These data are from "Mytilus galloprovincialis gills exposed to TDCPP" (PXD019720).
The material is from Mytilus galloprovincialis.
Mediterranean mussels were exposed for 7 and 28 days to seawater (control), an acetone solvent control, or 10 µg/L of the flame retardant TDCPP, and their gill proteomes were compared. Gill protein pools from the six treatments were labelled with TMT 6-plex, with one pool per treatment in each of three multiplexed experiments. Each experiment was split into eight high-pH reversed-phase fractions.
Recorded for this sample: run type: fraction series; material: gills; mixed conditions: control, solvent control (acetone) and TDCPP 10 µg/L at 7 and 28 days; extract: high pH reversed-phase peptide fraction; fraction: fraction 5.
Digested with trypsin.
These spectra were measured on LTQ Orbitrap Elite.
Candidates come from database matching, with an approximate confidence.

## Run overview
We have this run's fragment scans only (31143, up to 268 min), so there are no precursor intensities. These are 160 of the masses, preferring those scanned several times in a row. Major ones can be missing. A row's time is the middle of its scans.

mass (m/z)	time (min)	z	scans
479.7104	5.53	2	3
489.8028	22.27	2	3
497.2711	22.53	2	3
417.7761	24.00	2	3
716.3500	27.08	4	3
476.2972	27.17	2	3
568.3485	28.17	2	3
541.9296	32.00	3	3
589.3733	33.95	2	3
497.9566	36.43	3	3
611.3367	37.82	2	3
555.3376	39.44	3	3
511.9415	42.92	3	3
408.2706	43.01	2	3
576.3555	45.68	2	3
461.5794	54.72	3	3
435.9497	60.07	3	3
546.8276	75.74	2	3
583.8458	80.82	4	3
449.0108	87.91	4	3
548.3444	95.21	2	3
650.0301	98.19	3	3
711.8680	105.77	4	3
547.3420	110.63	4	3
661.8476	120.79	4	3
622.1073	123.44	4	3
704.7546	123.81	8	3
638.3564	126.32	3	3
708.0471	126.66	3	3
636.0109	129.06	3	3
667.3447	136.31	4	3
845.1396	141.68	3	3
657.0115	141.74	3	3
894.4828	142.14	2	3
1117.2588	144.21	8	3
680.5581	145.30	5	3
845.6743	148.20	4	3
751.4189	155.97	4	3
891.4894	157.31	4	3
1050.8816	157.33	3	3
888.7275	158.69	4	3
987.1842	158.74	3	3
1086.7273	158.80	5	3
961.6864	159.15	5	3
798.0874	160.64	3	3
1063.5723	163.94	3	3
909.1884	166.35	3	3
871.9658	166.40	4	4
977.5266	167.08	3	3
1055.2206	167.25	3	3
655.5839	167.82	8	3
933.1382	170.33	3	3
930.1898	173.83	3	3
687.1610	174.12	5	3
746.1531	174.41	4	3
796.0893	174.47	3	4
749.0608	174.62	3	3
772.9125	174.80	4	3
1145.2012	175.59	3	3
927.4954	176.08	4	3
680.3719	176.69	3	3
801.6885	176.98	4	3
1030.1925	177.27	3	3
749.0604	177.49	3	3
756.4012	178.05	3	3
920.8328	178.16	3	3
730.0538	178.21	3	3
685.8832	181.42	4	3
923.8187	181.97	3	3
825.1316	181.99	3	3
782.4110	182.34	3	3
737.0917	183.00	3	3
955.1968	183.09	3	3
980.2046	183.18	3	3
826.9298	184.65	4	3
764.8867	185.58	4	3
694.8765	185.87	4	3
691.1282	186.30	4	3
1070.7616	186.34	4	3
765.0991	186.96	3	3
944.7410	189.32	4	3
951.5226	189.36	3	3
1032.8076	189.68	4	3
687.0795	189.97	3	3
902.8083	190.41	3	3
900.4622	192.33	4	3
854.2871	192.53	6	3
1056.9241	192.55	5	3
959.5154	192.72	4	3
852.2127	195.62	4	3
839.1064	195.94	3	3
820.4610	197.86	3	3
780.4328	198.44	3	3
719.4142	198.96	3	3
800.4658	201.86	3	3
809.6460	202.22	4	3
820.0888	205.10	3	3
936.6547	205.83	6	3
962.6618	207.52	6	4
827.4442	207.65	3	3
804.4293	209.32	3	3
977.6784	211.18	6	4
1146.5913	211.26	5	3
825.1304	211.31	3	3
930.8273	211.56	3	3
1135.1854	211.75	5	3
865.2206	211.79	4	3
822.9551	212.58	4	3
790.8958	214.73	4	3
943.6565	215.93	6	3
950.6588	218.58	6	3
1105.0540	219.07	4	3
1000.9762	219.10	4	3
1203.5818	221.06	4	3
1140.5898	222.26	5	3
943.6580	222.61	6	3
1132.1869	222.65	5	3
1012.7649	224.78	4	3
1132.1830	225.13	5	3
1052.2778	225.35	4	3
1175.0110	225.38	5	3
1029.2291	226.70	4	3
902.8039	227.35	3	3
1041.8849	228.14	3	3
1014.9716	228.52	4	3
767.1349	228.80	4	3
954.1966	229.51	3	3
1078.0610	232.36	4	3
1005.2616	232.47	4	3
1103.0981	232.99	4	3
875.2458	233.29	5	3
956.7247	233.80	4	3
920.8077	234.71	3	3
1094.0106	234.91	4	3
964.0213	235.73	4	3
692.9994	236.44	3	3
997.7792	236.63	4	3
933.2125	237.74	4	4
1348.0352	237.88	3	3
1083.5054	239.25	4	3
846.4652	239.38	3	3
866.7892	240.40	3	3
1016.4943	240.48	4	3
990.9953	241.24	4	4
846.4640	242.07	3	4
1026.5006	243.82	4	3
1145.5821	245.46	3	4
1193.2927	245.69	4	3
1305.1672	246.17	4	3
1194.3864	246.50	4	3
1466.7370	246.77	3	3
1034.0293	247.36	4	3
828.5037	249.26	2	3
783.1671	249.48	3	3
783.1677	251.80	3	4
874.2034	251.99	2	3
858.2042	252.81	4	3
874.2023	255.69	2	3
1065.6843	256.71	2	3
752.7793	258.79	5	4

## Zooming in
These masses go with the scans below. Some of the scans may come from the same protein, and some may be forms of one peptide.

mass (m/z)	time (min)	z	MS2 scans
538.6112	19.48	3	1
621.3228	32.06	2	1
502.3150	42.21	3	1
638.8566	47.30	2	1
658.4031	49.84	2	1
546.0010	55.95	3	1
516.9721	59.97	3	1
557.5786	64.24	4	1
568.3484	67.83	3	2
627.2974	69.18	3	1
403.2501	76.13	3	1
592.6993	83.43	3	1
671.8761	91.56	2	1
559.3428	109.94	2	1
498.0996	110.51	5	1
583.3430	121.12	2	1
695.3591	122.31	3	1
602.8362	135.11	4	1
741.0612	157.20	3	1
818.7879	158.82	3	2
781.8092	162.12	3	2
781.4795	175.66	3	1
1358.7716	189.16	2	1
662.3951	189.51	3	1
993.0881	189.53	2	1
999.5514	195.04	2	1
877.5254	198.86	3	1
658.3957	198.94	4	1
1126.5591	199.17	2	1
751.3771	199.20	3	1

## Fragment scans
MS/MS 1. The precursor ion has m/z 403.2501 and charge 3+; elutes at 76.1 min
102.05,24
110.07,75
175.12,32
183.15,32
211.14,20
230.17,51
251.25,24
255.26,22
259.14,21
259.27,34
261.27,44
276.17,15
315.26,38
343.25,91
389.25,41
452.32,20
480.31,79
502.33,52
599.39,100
Assignments: [(102.05, "immonium E"), (110.07, "immonium H"), (175.12, "y1"), (183.15, "int. PL-CO"), (211.14, "int. PL"), (230.17, "intact tag"), (259.14, "y2-NH3"), (276.17, "y2"), (315.26, "a1"), (343.25, "b1"), (389.25, "y3"), (452.32, "a2"), (480.31, "b2"), (502.33, "y4"), (599.39, "y5")]
ID: [TMT6plex]-LHEPLLTR 0.99
From: Uncharacterized protein (MGAL_10B059112, A0A8B6EWV7)

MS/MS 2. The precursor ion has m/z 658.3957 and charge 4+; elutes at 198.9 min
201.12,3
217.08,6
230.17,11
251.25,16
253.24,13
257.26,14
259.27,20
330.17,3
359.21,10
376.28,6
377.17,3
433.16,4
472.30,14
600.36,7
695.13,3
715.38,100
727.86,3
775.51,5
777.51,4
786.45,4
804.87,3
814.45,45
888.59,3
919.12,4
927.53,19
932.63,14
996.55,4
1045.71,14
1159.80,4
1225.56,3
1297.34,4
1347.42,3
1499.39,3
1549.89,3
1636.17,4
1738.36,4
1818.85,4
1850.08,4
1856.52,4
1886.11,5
Assignments: [(201.12, "int. IS"), (217.08, "int. SE"), (230.17, "intact tag"), (330.17, "int. ISE"), (359.21, "b1"), (376.28, "y1"), (433.16, "int. SETD"), (472.30, "b2"), (600.36, "b3"), (715.38, "b4"), (786.45, "a5"), (814.45, "b5"), (927.53, "b6"), (932.63, "y4"), (996.55, "b7-H2O"), (1045.71, "y5")]
ID: [TMT6plex]-EIQDVISETDLLLAQK[TMT6plex]K[TMT6plex] 0.99
From: Tektin (MGAL_10B089700, A0A8B6FPY5)

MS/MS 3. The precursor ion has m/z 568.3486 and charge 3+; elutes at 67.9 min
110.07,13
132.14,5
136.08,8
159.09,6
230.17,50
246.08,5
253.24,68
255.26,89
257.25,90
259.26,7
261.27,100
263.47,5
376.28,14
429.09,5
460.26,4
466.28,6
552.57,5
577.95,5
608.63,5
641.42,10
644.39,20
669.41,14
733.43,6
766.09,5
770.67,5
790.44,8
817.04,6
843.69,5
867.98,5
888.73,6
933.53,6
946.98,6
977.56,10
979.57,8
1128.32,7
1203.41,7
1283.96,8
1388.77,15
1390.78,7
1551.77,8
Assignments: none
ID: no peptide assigned

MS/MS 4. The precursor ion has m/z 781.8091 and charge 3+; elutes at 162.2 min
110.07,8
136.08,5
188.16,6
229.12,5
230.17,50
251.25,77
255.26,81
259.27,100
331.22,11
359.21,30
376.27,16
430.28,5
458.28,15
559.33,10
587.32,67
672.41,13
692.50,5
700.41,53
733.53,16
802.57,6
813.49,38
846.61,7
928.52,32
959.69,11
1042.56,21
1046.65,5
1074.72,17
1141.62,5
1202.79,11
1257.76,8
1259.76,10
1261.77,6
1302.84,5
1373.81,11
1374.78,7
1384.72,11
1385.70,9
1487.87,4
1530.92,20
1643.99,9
Assignments: [(229.12, "int. VE"), (230.17, "intact tag"), (331.22, "a1"), (359.21, "b1"), (376.27, "y1"), (430.28, "a2"), (458.28, "b2"), (559.33, "a3"), (587.32, "b3"), (672.41, "a4"), (700.41, "b4"), (733.53, "y2"), (813.49, "b5"), (846.61, "y3"), (928.52, "b6"), (959.69, "y4"), (1042.56, "b7"), (1074.72, "y5"), (1141.62, "b8"), (1202.79, "y6"), (1384.72, "b10"), (1530.92, "y9"), (1643.99, "y10")]
ID: [TMT6plex]-EVEIIN[Deamidated]NVQDLLK[TMT6plex]K[TMT6plex] 0.95
From: Tektin (MGAL_10B089700, A0A8B6FPY5)

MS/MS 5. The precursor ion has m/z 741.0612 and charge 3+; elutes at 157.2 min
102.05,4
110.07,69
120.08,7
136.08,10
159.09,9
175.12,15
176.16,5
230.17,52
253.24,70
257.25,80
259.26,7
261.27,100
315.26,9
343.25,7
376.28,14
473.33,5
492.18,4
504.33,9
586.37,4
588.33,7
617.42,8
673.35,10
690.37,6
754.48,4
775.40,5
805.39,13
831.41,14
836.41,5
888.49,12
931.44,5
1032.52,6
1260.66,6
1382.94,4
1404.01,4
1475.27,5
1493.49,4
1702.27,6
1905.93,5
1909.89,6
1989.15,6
Assignments: [(102.05, "immonium E"), (159.09, "immonium W"), (175.12, "y1"), (230.17, "intact tag"), (315.26, "a1"), (343.25, "b1"), (588.33, "y4"), (690.37, "b4"), (805.39, "b5"), (831.41, "y6"), (931.44, "y13-NH3²⁺")]
ID: [TMT6plex]-LTMDDLK[TMT6plex]DNEWLNR 0.90
From: non-specific serine/threonine protein kinase (MGAL_10B084337, A0A8B6G9B6)

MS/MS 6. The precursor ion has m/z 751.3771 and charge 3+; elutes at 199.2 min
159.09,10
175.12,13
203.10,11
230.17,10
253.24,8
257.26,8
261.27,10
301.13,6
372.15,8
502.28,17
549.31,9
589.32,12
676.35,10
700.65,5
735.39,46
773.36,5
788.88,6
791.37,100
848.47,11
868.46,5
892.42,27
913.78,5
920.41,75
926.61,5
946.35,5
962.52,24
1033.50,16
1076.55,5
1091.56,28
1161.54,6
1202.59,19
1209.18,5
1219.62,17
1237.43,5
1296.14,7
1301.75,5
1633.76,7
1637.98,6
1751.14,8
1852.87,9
Assignments: [(159.09, "immonium W"), (175.12, "y1"), (230.17, "intact tag"), (301.13, "int. WN"), (372.15, "int. QEN"), (502.28, "b3"), (549.31, "y4"), (589.32, "b4"), (676.35, "b5"), (735.39, "y5"), (773.36, "b6-H2O"), (791.37, "b6"), (848.47, "y6"), (892.42, "a7"), (920.41, "b7"), (962.52, "y7"), (1033.50, "b8"), (1091.56, "y8"), (1161.54, "b9"), (1202.59, "y9-NH3"), (1219.62, "y9")]
ID: [TMT6plex]-SANSSDEIQENIWNFLR 0.99
From: Protein transport protein Sec31A (MGAL_10B003759, A0A8B6DRZ8)

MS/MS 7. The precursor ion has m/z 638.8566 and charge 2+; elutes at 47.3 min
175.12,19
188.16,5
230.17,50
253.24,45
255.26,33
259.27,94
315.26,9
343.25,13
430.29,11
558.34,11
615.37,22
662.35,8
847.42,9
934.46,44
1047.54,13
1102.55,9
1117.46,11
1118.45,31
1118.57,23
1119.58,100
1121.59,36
Assignments: [(175.12, "y1"), (230.17, "intact tag"), (315.26, "a1"), (343.25, "b1"), (430.29, "b2"), (558.34, "b3"), (615.37, "b4"), (662.35, "y6"), (847.42, "y8"), (934.46, "y9")]
ID: [TMT6plex]-LSQGPTTSTR 0.99
From: Sperm-associated antigen 16 protein (MGAL_10B035257, A0A8B6CBF6)

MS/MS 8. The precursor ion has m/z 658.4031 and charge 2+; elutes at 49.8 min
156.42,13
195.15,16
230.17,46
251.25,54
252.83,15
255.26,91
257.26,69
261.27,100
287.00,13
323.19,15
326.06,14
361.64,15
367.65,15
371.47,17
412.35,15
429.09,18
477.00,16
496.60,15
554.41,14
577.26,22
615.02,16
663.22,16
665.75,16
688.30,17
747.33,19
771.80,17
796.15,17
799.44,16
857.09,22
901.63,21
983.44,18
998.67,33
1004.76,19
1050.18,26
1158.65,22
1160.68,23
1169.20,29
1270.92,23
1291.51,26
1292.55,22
Assignments: [(230.17, "intact tag"), (901.63, "y4"), (998.67, "y5")]
ID: [Acetyl]-TSSPPAK[TMT6plex]K[TMT6plex] 0.55
From: Uncharacterized protein (MGAL_10B027500, A0A8B6BQU5), if the peptide is right

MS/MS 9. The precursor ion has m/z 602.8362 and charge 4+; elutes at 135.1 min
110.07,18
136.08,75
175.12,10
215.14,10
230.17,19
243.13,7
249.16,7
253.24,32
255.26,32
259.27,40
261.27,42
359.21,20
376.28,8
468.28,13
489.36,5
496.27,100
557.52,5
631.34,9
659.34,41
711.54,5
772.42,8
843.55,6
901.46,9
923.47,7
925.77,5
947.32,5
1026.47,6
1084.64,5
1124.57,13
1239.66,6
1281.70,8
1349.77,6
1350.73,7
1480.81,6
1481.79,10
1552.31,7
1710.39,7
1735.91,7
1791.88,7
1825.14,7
Assignments: [(110.07, "immonium H"), (136.08, "immonium Y"), (175.12, "y1"), (215.14, "int. IE-CO"), (230.17, "intact tag"), (243.13, "int. IE"), (359.21, "b1"), (468.28, "a2"), (496.27, "b2"), (631.34, "a3"), (659.34, "b3"), (772.42, "b4"), (901.46, "b5"), (1281.70, "y9")]
ID: [TMT6plex]-EHYIELLGYDK[TMT6plex]TELAR 0.90
From: Protein transport protein Sec31A (MGAL_10B003759, A0A8B6DRZ8)

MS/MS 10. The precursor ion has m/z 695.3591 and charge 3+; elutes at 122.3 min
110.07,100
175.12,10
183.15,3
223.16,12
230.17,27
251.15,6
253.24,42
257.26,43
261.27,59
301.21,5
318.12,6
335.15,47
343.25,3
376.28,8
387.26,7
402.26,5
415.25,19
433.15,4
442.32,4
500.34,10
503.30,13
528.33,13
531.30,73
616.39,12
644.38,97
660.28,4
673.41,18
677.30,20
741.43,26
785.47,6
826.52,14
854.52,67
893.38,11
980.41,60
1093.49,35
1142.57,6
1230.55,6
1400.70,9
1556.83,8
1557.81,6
Assignments: [(110.07, "immonium H"), (175.12, "y1"), (223.16, "int. LH-CO"), (230.17, "intact tag"), (251.15, "int. LH"), (301.21, "b1"), (318.12, "y2-NH3"), (335.15, "y2"), (402.26, "b2"), (433.15, "y3-NH3"), (503.30, "a3"), (531.30, "b3"), (616.39, "a4"), (644.38, "b4"), (660.28, "y5-NH3"), (677.30, "y5"), (741.43, "b5"), (826.52, "a6"), (854.52, "b6"), (893.38, "y7"), (980.41, "y8"), (1093.49, "y9"), (1230.55, "y10")]
ID: [TMT6plex]-ATEIPLHISTDNLN[Deamidated]C[Carbamidomethyl]R 0.99
From: Tektin (MGAL_10B089700, A0A8B6FPY5)

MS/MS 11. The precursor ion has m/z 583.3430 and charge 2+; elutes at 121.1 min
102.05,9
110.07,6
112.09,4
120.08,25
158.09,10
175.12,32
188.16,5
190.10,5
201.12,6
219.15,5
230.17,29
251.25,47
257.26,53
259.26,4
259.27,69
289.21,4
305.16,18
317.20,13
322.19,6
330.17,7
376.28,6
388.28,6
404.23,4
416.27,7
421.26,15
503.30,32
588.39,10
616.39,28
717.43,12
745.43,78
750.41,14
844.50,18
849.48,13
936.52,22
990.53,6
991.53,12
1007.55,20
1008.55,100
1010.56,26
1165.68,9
Assignments: [(102.05, "immonium E"), (112.09, "immonium R-NH3"), (120.08, "immonium F"), (158.09, "y1-NH3"), (175.12, "y1"), (201.12, "int. SI"), (230.17, "intact tag"), (289.21, "a1"), (305.16, "y2-NH3"), (317.20, "b1"), (322.19, "y2"), (330.17, "int. SIE"), (388.28, "a2"), (404.23, "y3-NH3"), (416.27, "b2"), (421.26, "y3"), (503.30, "b3"), (588.39, "a4"), (616.39, "b4"), (717.43, "a5"), (745.43, "b5"), (750.41, "y6"), (844.50, "b6"), (849.48, "y7"), (1165.68, "p")]
ID: [TMT6plex]-SVSIEVFR 0.99
From: Ig-like domain-containing protein (MGAL_10B014430, A0A8B6GQQ8)

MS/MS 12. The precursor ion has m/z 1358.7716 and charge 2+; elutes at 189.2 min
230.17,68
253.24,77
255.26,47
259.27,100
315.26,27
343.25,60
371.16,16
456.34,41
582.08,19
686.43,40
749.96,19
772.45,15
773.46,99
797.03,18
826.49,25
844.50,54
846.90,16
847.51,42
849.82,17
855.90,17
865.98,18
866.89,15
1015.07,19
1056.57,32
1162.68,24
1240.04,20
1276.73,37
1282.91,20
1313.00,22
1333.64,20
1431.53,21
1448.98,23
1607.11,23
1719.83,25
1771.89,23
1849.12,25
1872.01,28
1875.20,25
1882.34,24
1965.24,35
Assignments: [(230.17, "intact tag"), (315.26, "a1"), (343.25, "b1"), (371.16, "int. SAPD"), (456.34, "b2"), (686.43, "b4"), (773.46, "b5"), (826.49, "b6-H2O"), (844.50, "b6"), (847.51, "y6"), (1056.57, "b8"), (1162.68, "y9"), (1276.73, "y10")]
ID: [TMT6plex]-LITESAPDTGLLNTTIK[TMT6plex]GETAL 0.90
From: Isochorismatase-like domain-containing protein (MGAL_10B061133, A0A8B6F7A2)

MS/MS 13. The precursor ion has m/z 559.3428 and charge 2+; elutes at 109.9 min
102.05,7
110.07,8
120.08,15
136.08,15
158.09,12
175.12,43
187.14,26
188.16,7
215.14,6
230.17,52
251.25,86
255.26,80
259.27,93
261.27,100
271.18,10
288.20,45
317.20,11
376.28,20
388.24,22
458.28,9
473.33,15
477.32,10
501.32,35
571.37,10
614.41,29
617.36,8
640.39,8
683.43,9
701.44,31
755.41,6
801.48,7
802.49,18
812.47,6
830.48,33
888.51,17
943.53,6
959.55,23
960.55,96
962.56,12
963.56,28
Assignments: [(102.05, "immonium E"), (158.09, "y1-NH3"), (175.12, "y1"), (230.17, "intact tag"), (271.18, "y2-NH3"), (288.20, "y2"), (317.20, "b1"), (388.24, "b2"), (473.33, "a3"), (501.32, "b3"), (614.41, "b4"), (617.36, "y5"), (683.43, "b5-H2O"), (701.44, "b5"), (801.48, "y7"), (802.49, "a6"), (812.47, "b6-H2O"), (830.48, "b6")]
ID: [TMT6plex]-SALLSEIR 0.99
From: Wiskott-Aldrich syndrome protein family member (MGAL_10B027900, A0A8B6DZU2)

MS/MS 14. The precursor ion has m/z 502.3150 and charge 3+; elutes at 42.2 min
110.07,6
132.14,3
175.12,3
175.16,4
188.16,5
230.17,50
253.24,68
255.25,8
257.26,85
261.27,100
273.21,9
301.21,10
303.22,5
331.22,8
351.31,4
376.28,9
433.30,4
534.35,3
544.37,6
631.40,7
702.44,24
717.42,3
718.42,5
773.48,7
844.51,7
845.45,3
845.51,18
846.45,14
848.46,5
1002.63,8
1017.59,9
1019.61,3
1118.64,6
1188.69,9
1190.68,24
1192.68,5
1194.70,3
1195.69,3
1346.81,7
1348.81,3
Assignments: [(230.17, "intact tag"), (303.22, "a1"), (331.22, "b1"), (376.28, "y1"), (544.37, "y3"), (631.40, "y4")]
ID: [TMT6plex]-TK[TMT6plex]ADSPAK[TMT6plex] 0.75
From: Protein phosphatase inhibitor 2 (MGAL_10B050903, A0A8B6HFA5), if the peptide is right

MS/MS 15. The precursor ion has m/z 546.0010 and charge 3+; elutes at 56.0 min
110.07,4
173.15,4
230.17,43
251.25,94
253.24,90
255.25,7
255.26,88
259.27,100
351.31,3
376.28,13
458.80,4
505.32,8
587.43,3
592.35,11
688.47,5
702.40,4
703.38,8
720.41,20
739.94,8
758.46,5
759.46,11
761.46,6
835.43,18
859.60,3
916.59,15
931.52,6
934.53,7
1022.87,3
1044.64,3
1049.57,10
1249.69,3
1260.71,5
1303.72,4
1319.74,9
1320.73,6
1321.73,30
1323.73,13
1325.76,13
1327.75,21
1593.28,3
Assignments: [(230.17, "intact tag"), (376.28, "y1"), (458.80, "b4²⁺"), (505.32, "y2"), (587.43, "b1"), (592.35, "y3"), (688.47, "b2"), (702.40, "y4-H2O"), (703.38, "y4-NH3"), (720.41, "y4"), (835.43, "y5"), (916.59, "b4"), (1044.64, "b5"), (1049.57, "y7"), (1260.71, "b7")]
ID: [TMT6plex]-K[TMT6plex]TIDQSEK[TMT6plex] 0.99
From: Tektin (MGAL_10B089700, A0A8B6FPY5)

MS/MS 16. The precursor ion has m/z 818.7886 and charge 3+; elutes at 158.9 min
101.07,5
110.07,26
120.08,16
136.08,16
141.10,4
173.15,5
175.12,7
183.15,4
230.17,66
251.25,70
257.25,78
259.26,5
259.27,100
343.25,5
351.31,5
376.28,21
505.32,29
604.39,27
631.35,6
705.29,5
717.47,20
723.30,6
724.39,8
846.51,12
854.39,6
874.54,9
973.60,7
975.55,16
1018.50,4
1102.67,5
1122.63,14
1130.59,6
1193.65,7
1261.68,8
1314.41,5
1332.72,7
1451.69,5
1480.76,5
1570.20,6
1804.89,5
Assignments: [(101.07, "immonium Q"), (120.08, "immonium F"), (230.17, "intact tag"), (376.28, "y1"), (505.32, "y2"), (604.39, "y3"), (631.35, "b7²⁺"), (717.47, "y4"), (846.51, "y5"), (874.54, "b4"), (973.60, "b5"), (975.55, "y6"), (1122.63, "y7"), (1193.65, "y8"), (1261.68, "b7"), (1332.72, "b8")]
ID: [TMT6plex]-TK[TMT6plex]EGVQC[Carbamidomethyl]AFEELVEK[TMT6plex] 0.99
From: small monomeric GTPase (MGAL_10B040041, A0A8B6C036)

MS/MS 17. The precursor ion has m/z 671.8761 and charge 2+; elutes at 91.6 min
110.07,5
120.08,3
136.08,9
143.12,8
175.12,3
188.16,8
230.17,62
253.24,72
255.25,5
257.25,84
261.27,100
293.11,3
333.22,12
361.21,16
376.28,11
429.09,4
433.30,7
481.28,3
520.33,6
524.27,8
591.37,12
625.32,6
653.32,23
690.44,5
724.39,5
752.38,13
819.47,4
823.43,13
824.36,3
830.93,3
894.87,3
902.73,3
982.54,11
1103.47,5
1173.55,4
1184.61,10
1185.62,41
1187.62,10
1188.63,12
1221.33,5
Assignments: [(136.08, "immonium Y"), (230.17, "intact tag"), (333.22, "a1"), (361.21, "b1"), (376.28, "y1"), (433.30, "y2"), (520.33, "y3"), (524.27, "b2"), (591.37, "y4"), (625.32, "a3"), (653.32, "b3"), (690.44, "y5"), (724.39, "a4"), (752.38, "b4"), (819.47, "y6"), (823.43, "b5"), (982.54, "y7")]
ID: [TMT6plex]-MYEVASGK[TMT6plex] 0.99
From: Sperm-associated antigen 16 protein (MGAL_10B035257, A0A8B6CBF6)

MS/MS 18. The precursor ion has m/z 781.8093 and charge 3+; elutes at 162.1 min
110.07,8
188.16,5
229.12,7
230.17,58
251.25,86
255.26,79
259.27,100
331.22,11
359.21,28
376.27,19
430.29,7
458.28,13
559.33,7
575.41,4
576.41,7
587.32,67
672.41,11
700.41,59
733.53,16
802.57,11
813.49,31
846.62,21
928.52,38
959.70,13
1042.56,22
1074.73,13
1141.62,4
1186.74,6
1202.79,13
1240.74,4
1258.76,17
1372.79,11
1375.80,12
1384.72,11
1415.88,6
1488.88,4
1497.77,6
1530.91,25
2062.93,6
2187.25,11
The same precursor as scan 4 and at about the same time. The peaks in common include scan 4's b10, y1, y2, y3, y4, y5, y6 and y9.
Assignments: [(229.12, "int. VE"), (230.17, "intact tag"), (331.22, "a1"), (359.21, "b1"), (376.27, "y1"), (430.29, "a2"), (458.28, "b2"), (559.33, "a3"), (587.32, "b3"), (672.41, "a4"), (700.41, "b4"), (733.53, "y2"), (813.49, "b5"), (846.62, "y3"), (928.52, "b6"), (959.70, "y4"), (1042.56, "b7"), (1074.73, "y5"), (1141.62, "b8"), (1202.79, "y6"), (1384.72, "b10"), (1415.88, "y8"), (1530.91, "y9")]
ID: [TMT6plex]-EVEIIN[Deamidated]NVQDLLK[TMT6plex]K[TMT6plex] 0.98
From: Tektin (MGAL_10B089700, A0A8B6FPY5)

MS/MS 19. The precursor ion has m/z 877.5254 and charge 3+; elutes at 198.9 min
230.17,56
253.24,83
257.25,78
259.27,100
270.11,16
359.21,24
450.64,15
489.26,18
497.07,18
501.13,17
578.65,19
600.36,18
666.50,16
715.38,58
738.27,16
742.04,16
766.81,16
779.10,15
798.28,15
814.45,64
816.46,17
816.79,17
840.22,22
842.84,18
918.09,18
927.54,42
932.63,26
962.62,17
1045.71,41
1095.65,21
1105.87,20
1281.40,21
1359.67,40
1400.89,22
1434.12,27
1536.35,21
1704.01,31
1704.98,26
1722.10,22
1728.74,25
The same neutral mass as scan 2, in a different charge state and at about the same time. Shared peaks include scan 2's b1, b3, b4, b5, b6, y4 and y5.
Assignments: [(230.17, "intact tag"), (359.21, "b1"), (600.36, "b3"), (715.38, "b4"), (814.45, "b5"), (927.54, "b6"), (932.63, "y4"), (1045.71, "y5"), (1359.67, "b10")]
ID: [TMT6plex]-EIQDVISETDLLLAQK[TMT6plex]K[TMT6plex] 0.99
From: Tektin (MGAL_10B089700, A0A8B6FPY5)

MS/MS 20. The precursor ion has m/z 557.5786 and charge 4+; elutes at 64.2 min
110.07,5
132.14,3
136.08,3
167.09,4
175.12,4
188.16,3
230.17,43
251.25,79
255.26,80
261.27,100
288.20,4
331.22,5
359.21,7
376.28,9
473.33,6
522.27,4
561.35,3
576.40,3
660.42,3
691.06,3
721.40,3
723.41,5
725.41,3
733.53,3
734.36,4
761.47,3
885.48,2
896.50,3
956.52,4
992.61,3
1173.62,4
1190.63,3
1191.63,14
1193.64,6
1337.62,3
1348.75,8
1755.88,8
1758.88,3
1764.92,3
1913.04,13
Assignments: [(136.08, "immonium Y"), (230.17, "intact tag"), (331.22, "a1"), (359.21, "b1"), (376.28, "y1"), (522.27, "b2"), (733.53, "y2"), (992.61, "y5"), (1348.75, "y8")]
ID: [TMT6plex]-EYK[TMT6plex]PVC[Carbamidomethyl]GSDK[TMT6plex]K[TMT6plex] 0.90
From: Agrin (MGAL_10B025405, A0A8B6BVN2)

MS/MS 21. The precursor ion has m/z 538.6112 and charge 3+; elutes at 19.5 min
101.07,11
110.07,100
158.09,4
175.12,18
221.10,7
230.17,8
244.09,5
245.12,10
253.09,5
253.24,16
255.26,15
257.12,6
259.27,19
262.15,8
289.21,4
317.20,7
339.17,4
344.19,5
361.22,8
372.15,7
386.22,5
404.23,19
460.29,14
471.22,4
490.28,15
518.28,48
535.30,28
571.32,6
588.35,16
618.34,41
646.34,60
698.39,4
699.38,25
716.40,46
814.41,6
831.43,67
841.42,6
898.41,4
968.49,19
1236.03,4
Assignments: [(101.07, "immonium Q"), (110.07, "immonium H"), (158.09, "y1-NH3"), (175.12, "y1"), (230.17, "intact tag"), (244.09, "int. DQ"), (245.12, "y2-NH3"), (253.09, "int. HD"), (257.12, "int. QQ"), (262.15, "y2"), (289.21, "a1"), (317.20, "b1"), (344.19, "y3-NH3"), (361.22, "y3"), (372.15, "int. DQQ"), (386.22, "b2-H2O"), (404.23, "b2"), (460.29, "y4"), (471.22, "int. DQQV"), (490.28, "a3"), (518.28, "b3"), (571.32, "y5-NH3"), (588.35, "y5"), (618.34, "a4"), (646.34, "b4"), (698.39, "y6-H2O"), (699.38, "y6-NH3"), (716.40, "y6"), (814.41, "y7-NH3"), (831.43, "y7"), (898.41, "b6"), (968.49, "y8")]
ID: [TMT6plex]-SSNQHDQQVVSR 0.99
From: Wiskott-Aldrich syndrome protein family member (MGAL_10B027900, A0A8B6DZU2)

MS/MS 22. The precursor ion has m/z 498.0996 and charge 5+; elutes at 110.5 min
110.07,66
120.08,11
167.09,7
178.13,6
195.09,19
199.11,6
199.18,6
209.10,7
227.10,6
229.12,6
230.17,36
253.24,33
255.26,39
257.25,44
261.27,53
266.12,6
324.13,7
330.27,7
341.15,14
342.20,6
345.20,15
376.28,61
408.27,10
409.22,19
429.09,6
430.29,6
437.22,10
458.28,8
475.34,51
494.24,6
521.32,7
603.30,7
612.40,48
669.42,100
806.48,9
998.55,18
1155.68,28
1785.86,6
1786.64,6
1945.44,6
Assignments: [(110.07, "immonium H"), (167.09, "int. HG-CO"), (195.09, "int. HG"), (199.11, "int. PE-CO"), (209.10, "int. AH"), (227.10, "int. PE"), (229.12, "int. LD"), (230.17, "intact tag"), (266.12, "int. AHG"), (324.13, "int. DAH"), (341.15, "int. PEN"), (342.20, "int. LLD"), (345.20, "b1"), (376.28, "y1"), (408.27, "b3²⁺"), (430.29, "a2"), (437.22, "int. LDAH"), (458.28, "b2"), (475.34, "y2"), (521.32, "b5²⁺"), (612.40, "y3"), (669.42, "y4"), (806.48, "y5"), (1155.68, "b6")]
ID: [TMT6plex]-DLK[TMT6plex]PENILLDAHGHVK[TMT6plex] 0.99
From: non-specific serine/threonine protein kinase (MGAL_10B066986, A0A8B6EF34)

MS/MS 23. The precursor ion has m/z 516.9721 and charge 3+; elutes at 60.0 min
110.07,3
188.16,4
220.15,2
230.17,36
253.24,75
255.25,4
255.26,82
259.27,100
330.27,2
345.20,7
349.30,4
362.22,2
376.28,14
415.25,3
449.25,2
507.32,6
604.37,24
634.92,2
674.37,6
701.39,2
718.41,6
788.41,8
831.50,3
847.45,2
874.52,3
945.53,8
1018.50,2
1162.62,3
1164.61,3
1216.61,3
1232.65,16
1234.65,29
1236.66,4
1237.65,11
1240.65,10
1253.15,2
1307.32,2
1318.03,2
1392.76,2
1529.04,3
Assignments: [(230.17, "intact tag"), (345.20, "b1"), (376.28, "y1"), (507.32, "y2"), (604.37, "y3"), (701.39, "y4-NH3"), (718.41, "y4"), (831.50, "b3"), (847.45, "y5"), (945.53, "b4")]
ID: [TMT6plex]-DK[TMT6plex]ENPMK[TMT6plex] 0.90
From: Tektin (MGAL_10B089700, A0A8B6FPY5)

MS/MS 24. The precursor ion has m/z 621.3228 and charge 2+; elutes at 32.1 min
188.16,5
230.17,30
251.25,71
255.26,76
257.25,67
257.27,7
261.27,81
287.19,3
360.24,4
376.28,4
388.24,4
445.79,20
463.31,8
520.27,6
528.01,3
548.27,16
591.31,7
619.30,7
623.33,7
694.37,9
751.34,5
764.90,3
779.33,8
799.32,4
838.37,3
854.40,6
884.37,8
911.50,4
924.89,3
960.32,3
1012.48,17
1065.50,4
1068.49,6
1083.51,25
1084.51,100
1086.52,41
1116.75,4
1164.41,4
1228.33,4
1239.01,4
Assignments: [(230.17, "intact tag"), (287.19, "b1"), (360.24, "a2"), (376.28, "y1"), (388.24, "b2"), (463.31, "y2"), (520.27, "a3"), (548.27, "b3"), (591.31, "a4"), (619.30, "b4"), (623.33, "y3"), (694.37, "y4"), (751.34, "a5"), (779.33, "b5"), (854.40, "y5")]
ID: [TMT6plex]-GTC[Carbamidomethyl]AC[Carbamidomethyl]SK[TMT6plex] 0.90
From: Agrin (MGAL_10B025405, A0A8B6BVN2)

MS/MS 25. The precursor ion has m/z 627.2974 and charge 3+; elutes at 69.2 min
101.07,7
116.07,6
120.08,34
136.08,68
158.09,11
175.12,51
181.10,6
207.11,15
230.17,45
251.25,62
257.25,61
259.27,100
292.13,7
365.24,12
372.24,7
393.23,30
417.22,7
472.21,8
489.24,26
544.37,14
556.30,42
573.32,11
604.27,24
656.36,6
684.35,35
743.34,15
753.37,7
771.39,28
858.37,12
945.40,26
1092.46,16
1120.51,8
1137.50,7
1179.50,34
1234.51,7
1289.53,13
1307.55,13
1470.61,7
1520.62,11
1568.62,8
Assignments: [(101.07, "immonium Q"), (120.08, "immonium F"), (136.08, "immonium Y"), (158.09, "y1-NH3"), (175.12, "y1"), (230.17, "intact tag"), (292.13, "int. YQ"), (365.24, "a1"), (393.23, "b1"), (472.21, "y4-NH3"), (489.24, "y4"), (556.30, "b2"), (604.27, "y5"), (656.36, "a3"), (684.35, "b3"), (743.34, "y6-NH3"), (753.37, "b4-H2O"), (771.39, "b4"), (858.37, "y7-NH3"), (945.40, "y8-NH3"), (1092.46, "y9-NH3"), (1120.51, "b7"), (1179.50, "y10-NH3"), (1307.55, "y11-NH3"), (1470.61, "y12-NH3")]
ID: [TMT6plex]-YYQSFSDRDNAER 0.99
From: Tektin (MGAL_10B089700, A0A8B6FPY5)

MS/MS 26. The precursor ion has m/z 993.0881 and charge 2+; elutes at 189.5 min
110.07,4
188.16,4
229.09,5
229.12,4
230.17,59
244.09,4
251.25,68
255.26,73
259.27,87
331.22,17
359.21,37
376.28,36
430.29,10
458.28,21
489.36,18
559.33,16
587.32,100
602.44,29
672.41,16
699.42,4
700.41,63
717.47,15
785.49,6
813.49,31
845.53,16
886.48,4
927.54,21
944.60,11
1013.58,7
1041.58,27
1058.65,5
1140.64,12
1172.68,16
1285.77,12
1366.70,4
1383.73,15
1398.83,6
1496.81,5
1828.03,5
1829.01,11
Relative to scan 4, the neutral mass is about 358.24 Da lighter. Recurring here: that scan's b1, b2, b3, b4, b5 and y1. Moved by the same mass: that scan's y9 to 1172.68 (y8 here), y10 to 1285.77 (y9 here).
Assignments: [(229.09, "int. NN"), (229.12, "int. VE"), (230.17, "intact tag"), (244.09, "int. QD"), (331.22, "a1"), (359.21, "b1"), (376.28, "y1"), (430.29, "a2"), (458.28, "b2"), (489.36, "y2"), (559.33, "a3"), (587.32, "b3"), (602.44, "y3"), (672.41, "a4"), (700.41, "b4"), (717.47, "y4"), (785.49, "a5"), (813.49, "b5"), (845.53, "y5"), (927.54, "b6"), (944.60, "y6"), (1013.58, "a7"), (1041.58, "b7"), (1058.65, "y7"), (1140.64, "b8"), (1172.68, "y8"), (1285.77, "y9"), (1366.70, "b10-NH3"), (1383.73, "b10"), (1496.81, "b11")]
ID: [TMT6plex]-EVEIINNVQDLLK[TMT6plex] 0.99
From: Tektin (MGAL_10B089700, A0A8B6FPY5)

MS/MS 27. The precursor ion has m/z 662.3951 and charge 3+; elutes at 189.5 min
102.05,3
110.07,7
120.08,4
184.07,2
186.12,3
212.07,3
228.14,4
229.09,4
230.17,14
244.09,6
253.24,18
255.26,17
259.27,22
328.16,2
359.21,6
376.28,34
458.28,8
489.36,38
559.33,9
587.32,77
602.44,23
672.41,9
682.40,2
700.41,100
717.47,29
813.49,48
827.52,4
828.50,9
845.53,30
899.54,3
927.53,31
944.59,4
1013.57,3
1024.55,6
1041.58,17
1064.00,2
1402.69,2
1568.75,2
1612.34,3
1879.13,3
The same neutral mass as scan 26, in a different charge state and at about the same time. Shared peaks include that scan's b6, b7, y1, y2, y3, y4, y5 and y6.
Assignments: [(102.05, "immonium E"), (228.14, "int. IN"), (229.09, "int. NN"), (230.17, "intact tag"), (244.09, "int. QD"), (328.16, "int. NNV"), (359.21, "b1"), (376.28, "y1"), (458.28, "b2"), (489.36, "y2"), (559.33, "a3"), (587.32, "b3"), (602.44, "y3"), (672.41, "a4"), (682.40, "b4-H2O"), (700.41, "b4"), (717.47, "y4"), (813.49, "b5"), (827.52, "y5-H2O"), (828.50, "y5-NH3"), (845.53, "y5"), (899.54, "a6"), (927.53, "b6"), (944.59, "y6"), (1024.55, "b7-NH3"), (1041.58, "b7")]
ID: [TMT6plex]-EVEIINNVQDLLK[TMT6plex] 0.99
From: Tektin (MGAL_10B089700, A0A8B6FPY5)

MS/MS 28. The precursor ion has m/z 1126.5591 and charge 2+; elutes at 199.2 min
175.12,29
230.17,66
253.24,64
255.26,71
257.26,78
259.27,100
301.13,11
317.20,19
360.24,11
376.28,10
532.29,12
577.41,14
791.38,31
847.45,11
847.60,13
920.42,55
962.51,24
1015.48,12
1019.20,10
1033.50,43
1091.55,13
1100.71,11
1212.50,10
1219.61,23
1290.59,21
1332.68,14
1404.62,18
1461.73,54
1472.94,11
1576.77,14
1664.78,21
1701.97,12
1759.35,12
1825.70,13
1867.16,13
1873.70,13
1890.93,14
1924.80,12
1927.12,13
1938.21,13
The same neutral mass as scan 6, at another charge and at about the same time. Shared peaks include scan 6's b6, b7, b8, y1, y7, y8 and y9.
Assignments: [(175.12, "y1"), (230.17, "intact tag"), (317.20, "b1"), (360.24, "a2"), (532.29, "y4-NH3"), (791.38, "b6"), (920.42, "b7"), (962.51, "y7"), (1015.48, "b8-H2O"), (1033.50, "b8"), (1091.55, "y8"), (1219.61, "y9"), (1290.59, "b10"), (1332.68, "y10"), (1404.62, "b11"), (1461.73, "y11"), (1576.77, "y12")]
ID: [TMT6plex]-SANSSDEIQENIWNFLR 0.99
From: Protein transport protein Sec31A (MGAL_10B003759, A0A8B6DRZ8)

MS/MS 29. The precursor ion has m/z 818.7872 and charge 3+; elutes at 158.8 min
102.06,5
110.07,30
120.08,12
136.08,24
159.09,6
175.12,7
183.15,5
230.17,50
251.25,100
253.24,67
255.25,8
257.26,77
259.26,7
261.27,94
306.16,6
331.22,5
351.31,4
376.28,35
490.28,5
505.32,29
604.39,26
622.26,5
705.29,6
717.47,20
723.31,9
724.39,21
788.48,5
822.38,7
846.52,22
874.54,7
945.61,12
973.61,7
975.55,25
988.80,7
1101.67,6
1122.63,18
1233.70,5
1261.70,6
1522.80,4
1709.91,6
Same precursor as scan 16 and at about the same time. The peaks in common include scan 16's b7, y1, y2, y3, y4, y5, y6 and y7.
Assignments: [(102.06, "immonium E"), (120.08, "immonium F"), (230.17, "intact tag"), (331.22, "b1"), (376.28, "y1"), (505.32, "y2"), (604.39, "y3"), (717.47, "y4"), (846.52, "y5"), (874.54, "b4"), (945.61, "a5"), (973.61, "b5"), (975.55, "y6"), (1101.67, "b6"), (1122.63, "y7"), (1233.70, "a7"), (1261.70, "b7")]
ID: [TMT6plex]-TK[TMT6plex]EGVQC[Carbamidomethyl]AFEELVEK[TMT6plex] 0.99
From: small monomeric GTPase (MGAL_10B040041, A0A8B6C036)

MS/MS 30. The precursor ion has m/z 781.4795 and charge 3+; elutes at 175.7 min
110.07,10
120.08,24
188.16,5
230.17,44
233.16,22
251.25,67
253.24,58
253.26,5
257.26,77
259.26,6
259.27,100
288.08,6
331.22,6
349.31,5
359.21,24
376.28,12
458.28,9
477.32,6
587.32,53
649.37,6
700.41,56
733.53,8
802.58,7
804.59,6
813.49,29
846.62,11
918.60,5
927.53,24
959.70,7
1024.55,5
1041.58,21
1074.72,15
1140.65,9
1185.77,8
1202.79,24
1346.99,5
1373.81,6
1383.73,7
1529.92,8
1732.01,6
Against scan 4, the neutral mass is about 0.99 Da lighter. Recurring here: scan 4's b4, b5, y1, y2, y3, y4, y5 and y6. Shifted by that mass: scan 4's b6 to 927.53, b7 to 1041.58, b8 to 1140.65, b10 to 1383.73.
Assignments: [(230.17, "intact tag"), (331.22, "a1"), (359.21, "b1"), (376.28, "y1"), (458.28, "b2"), (587.32, "b3"), (700.41, "b4"), (733.53, "y2"), (813.49, "b5"), (846.62, "y3"), (927.53, "b6"), (959.70, "y4"), (1024.55, "b7-NH3"), (1041.58, "b7"), (1074.72, "y5"), (1140.65, "b8"), (1185.77, "y6-NH3"), (1202.79, "y6"), (1383.73, "b10")]
ID: [TMT6plex]-EVEIINNVQDLLK[TMT6plex]K[TMT6plex] 0.99
From: Tektin (MGAL_10B089700, A0A8B6FPY5)

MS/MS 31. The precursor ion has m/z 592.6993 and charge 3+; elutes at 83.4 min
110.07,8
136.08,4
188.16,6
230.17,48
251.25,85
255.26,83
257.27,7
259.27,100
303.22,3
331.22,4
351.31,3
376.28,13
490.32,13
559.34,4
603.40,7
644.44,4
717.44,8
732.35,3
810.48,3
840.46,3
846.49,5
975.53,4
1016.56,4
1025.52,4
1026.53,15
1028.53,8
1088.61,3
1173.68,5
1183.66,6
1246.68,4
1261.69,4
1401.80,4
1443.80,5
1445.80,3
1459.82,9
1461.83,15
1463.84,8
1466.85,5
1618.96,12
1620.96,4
Assignments: [(230.17, "intact tag"), (303.22, "a1"), (331.22, "b1"), (376.28, "y1"), (490.32, "y2"), (603.40, "y3"), (717.44, "y4"), (846.49, "y5"), (975.53, "y6"), (1088.61, "y7"), (1173.68, "b6")]
ID: [TMT6plex]-TK[TMT6plex]LEENLNK[TMT6plex] 0.90
From: Tektin (MGAL_10B089700, A0A8B6FPY5)

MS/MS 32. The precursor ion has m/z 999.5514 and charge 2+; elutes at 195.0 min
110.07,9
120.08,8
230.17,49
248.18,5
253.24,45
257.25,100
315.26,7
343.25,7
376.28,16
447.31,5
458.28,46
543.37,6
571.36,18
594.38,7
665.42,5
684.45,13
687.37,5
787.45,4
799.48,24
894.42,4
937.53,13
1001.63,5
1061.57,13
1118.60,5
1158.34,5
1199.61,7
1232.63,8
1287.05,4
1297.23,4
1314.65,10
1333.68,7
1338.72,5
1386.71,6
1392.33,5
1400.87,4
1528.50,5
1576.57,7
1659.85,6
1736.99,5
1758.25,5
Assignments: [(120.08, "immonium F"), (230.17, "intact tag"), (315.26, "a1"), (343.25, "b1"), (376.28, "y1"), (447.31, "y2"), (458.28, "b2"), (543.37, "a3"), (571.36, "b3"), (594.38, "y3"), (665.42, "y4"), (684.45, "b4"), (799.48, "b5"), (937.53, "y7"), (1061.57, "b7"), (1118.60, "b8"), (1199.61, "y9"), (1232.63, "b9"), (1314.65, "y10"), (1333.68, "b10"), (1386.71, "b11-H2O")]
ID: [TMT6plex]-IDLIDFDGNTAFAK[TMT6plex] 0.99
From: Fibrinogen C-terminal domain-containing protein (MGAL_10B087842, A0A8B6GJ00)

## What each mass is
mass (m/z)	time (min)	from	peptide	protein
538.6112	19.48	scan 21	[TMT6plex]-SSNQHDQQVVSR	Wiskott-Aldrich syndrome protein family member (A0A8B6DZU2)
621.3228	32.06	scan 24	[TMT6plex]-GTC[Carbamidomethyl]AC[Carbamidomethyl]SK[TMT6plex]	Agrin (A0A8B6BVN2)
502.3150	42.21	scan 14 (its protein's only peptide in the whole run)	[TMT6plex]-TK[TMT6plex]ADSPAK[TMT6plex] (uncertain)	Protein phosphatase inhibitor 2 (A0A8B6HFA5), if the peptide is right (rests on one peptide)
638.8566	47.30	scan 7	[TMT6plex]-LSQGPTTSTR	Sperm-associated antigen 16 protein (A0A8B6CBF6)
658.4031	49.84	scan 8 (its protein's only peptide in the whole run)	[Acetyl]-TSSPPAK[TMT6plex]K[TMT6plex] (uncertain)	Uncharacterized protein (A0A8B6BQU5), if the peptide is right (rests on one peptide)
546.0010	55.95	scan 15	[TMT6plex]-K[TMT6plex]TIDQSEK[TMT6plex]	Tektin (A0A8B6FPY5)
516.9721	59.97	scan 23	[TMT6plex]-DK[TMT6plex]ENPMK[TMT6plex]	Tektin (A0A8B6FPY5)
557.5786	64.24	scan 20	[TMT6plex]-EYK[TMT6plex]PVC[Carbamidomethyl]GSDK[TMT6plex]K[TMT6plex]	Agrin (A0A8B6BVN2)
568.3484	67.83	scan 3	unlabelled	-
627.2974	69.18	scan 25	[TMT6plex]-YYQSFSDRDNAER	Tektin (A0A8B6FPY5)
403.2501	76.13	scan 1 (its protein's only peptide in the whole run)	[TMT6plex]-LHEPLLTR	Uncharacterized protein (A0A8B6EWV7) (rests on one peptide)
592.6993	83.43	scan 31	[TMT6plex]-TK[TMT6plex]LEENLNK[TMT6plex]	Tektin (A0A8B6FPY5)
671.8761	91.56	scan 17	[TMT6plex]-MYEVASGK[TMT6plex]	Sperm-associated antigen 16 protein (A0A8B6CBF6)
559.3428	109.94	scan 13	[TMT6plex]-SALLSEIR	Wiskott-Aldrich syndrome protein family member (A0A8B6DZU2)
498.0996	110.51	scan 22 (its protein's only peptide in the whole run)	[TMT6plex]-DLK[TMT6plex]PENILLDAHGHVK[TMT6plex]	non-specific serine/threonine protein kinase (A0A8B6EF34) (rests on one peptide)
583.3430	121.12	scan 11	[TMT6plex]-SVSIEVFR	Ig-like domain-containing protein (A0A8B6GQQ8)
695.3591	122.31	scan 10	[TMT6plex]-ATEIPLHISTDNLN[Deamidated]C[Carbamidomethyl]R	Tektin (A0A8B6FPY5)
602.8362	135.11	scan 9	[TMT6plex]-EHYIELLGYDK[TMT6plex]TELAR	Protein transport protein Sec31A (A0A8B6DRZ8)
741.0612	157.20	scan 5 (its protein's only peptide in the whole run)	[TMT6plex]-LTMDDLK[TMT6plex]DNEWLNR	non-specific serine/threonine protein kinase (A0A8B6G9B6) (rests on one peptide)
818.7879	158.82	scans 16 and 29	[TMT6plex]-TK[TMT6plex]EGVQC[Carbamidomethyl]AFEELVEK[TMT6plex]	small monomeric GTPase (A0A8B6C036)
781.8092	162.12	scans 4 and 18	[TMT6plex]-EVEIIN[Deamidated]NVQDLLK[TMT6plex]K[TMT6plex]	Tektin (A0A8B6FPY5)
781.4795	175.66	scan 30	[TMT6plex]-EVEIINNVQDLLK[TMT6plex]K[TMT6plex]	Tektin (A0A8B6FPY5)
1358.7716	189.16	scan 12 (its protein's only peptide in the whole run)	[TMT6plex]-LITESAPDTGLLNTTIK[TMT6plex]GETAL	Isochorismatase-like domain-containing protein (A0A8B6F7A2) (rests on one peptide)
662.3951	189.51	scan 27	[TMT6plex]-EVEIINNVQDLLK[TMT6plex]	Tektin (A0A8B6FPY5)
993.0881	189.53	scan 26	[TMT6plex]-EVEIINNVQDLLK[TMT6plex]	Tektin (A0A8B6FPY5)
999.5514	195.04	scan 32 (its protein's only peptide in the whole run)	[TMT6plex]-IDLIDFDGNTAFAK[TMT6plex]	Fibrinogen C-terminal domain-containing protein (A0A8B6GJ00) (rests on one peptide)
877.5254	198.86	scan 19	[TMT6plex]-EIQDVISETDLLLAQK[TMT6plex]K[TMT6plex]	Tektin (A0A8B6FPY5)
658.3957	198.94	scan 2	[TMT6plex]-EIQDVISETDLLLAQK[TMT6plex]K[TMT6plex]	Tektin (A0A8B6FPY5)
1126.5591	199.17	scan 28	[TMT6plex]-SANSSDEIQENIWNFLR	Protein transport protein Sec31A (A0A8B6DRZ8)
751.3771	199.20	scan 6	[TMT6plex]-SANSSDEIQENIWNFLR	Protein transport protein Sec31A (A0A8B6DRZ8)

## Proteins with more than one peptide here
- Scans 2, 4, 10, 15, 18, 19, 23, 25, 26, 27, 30 and 31: 8 peptides of Tektin (MGAL_10B089700, A0A8B6FPY5). These scans cover residues 66-78, 122-138, 146-161, 181-201, 318-326 and 347-353 of its 449 residues.
- Scans 6, 9 and 28: 2 peptides of Protein transport protein Sec31A (MGAL_10B003759, A0A8B6DRZ8). These scans cover residues 448-464 and 473-488 of its 1243 residues.
- Scans 7 and 17: 2 peptides of Sperm-associated antigen 16 protein (MGAL_10B035257, A0A8B6CBF6). These scans cover residues 249-258 and 573-580 of its 616 residues.
- Scans 13 and 21: 2 peptides of Wiskott-Aldrich syndrome protein family member (MGAL_10B027900, A0A8B6DZU2). These scans cover residues 103-114 and 514-521 of its 589 residues.
- Scans 20 and 24: 2 peptides of Agrin (MGAL_10B025405, A0A8B6BVN2). These scans cover residues 466-472 and 650-660 of its 1609 residues.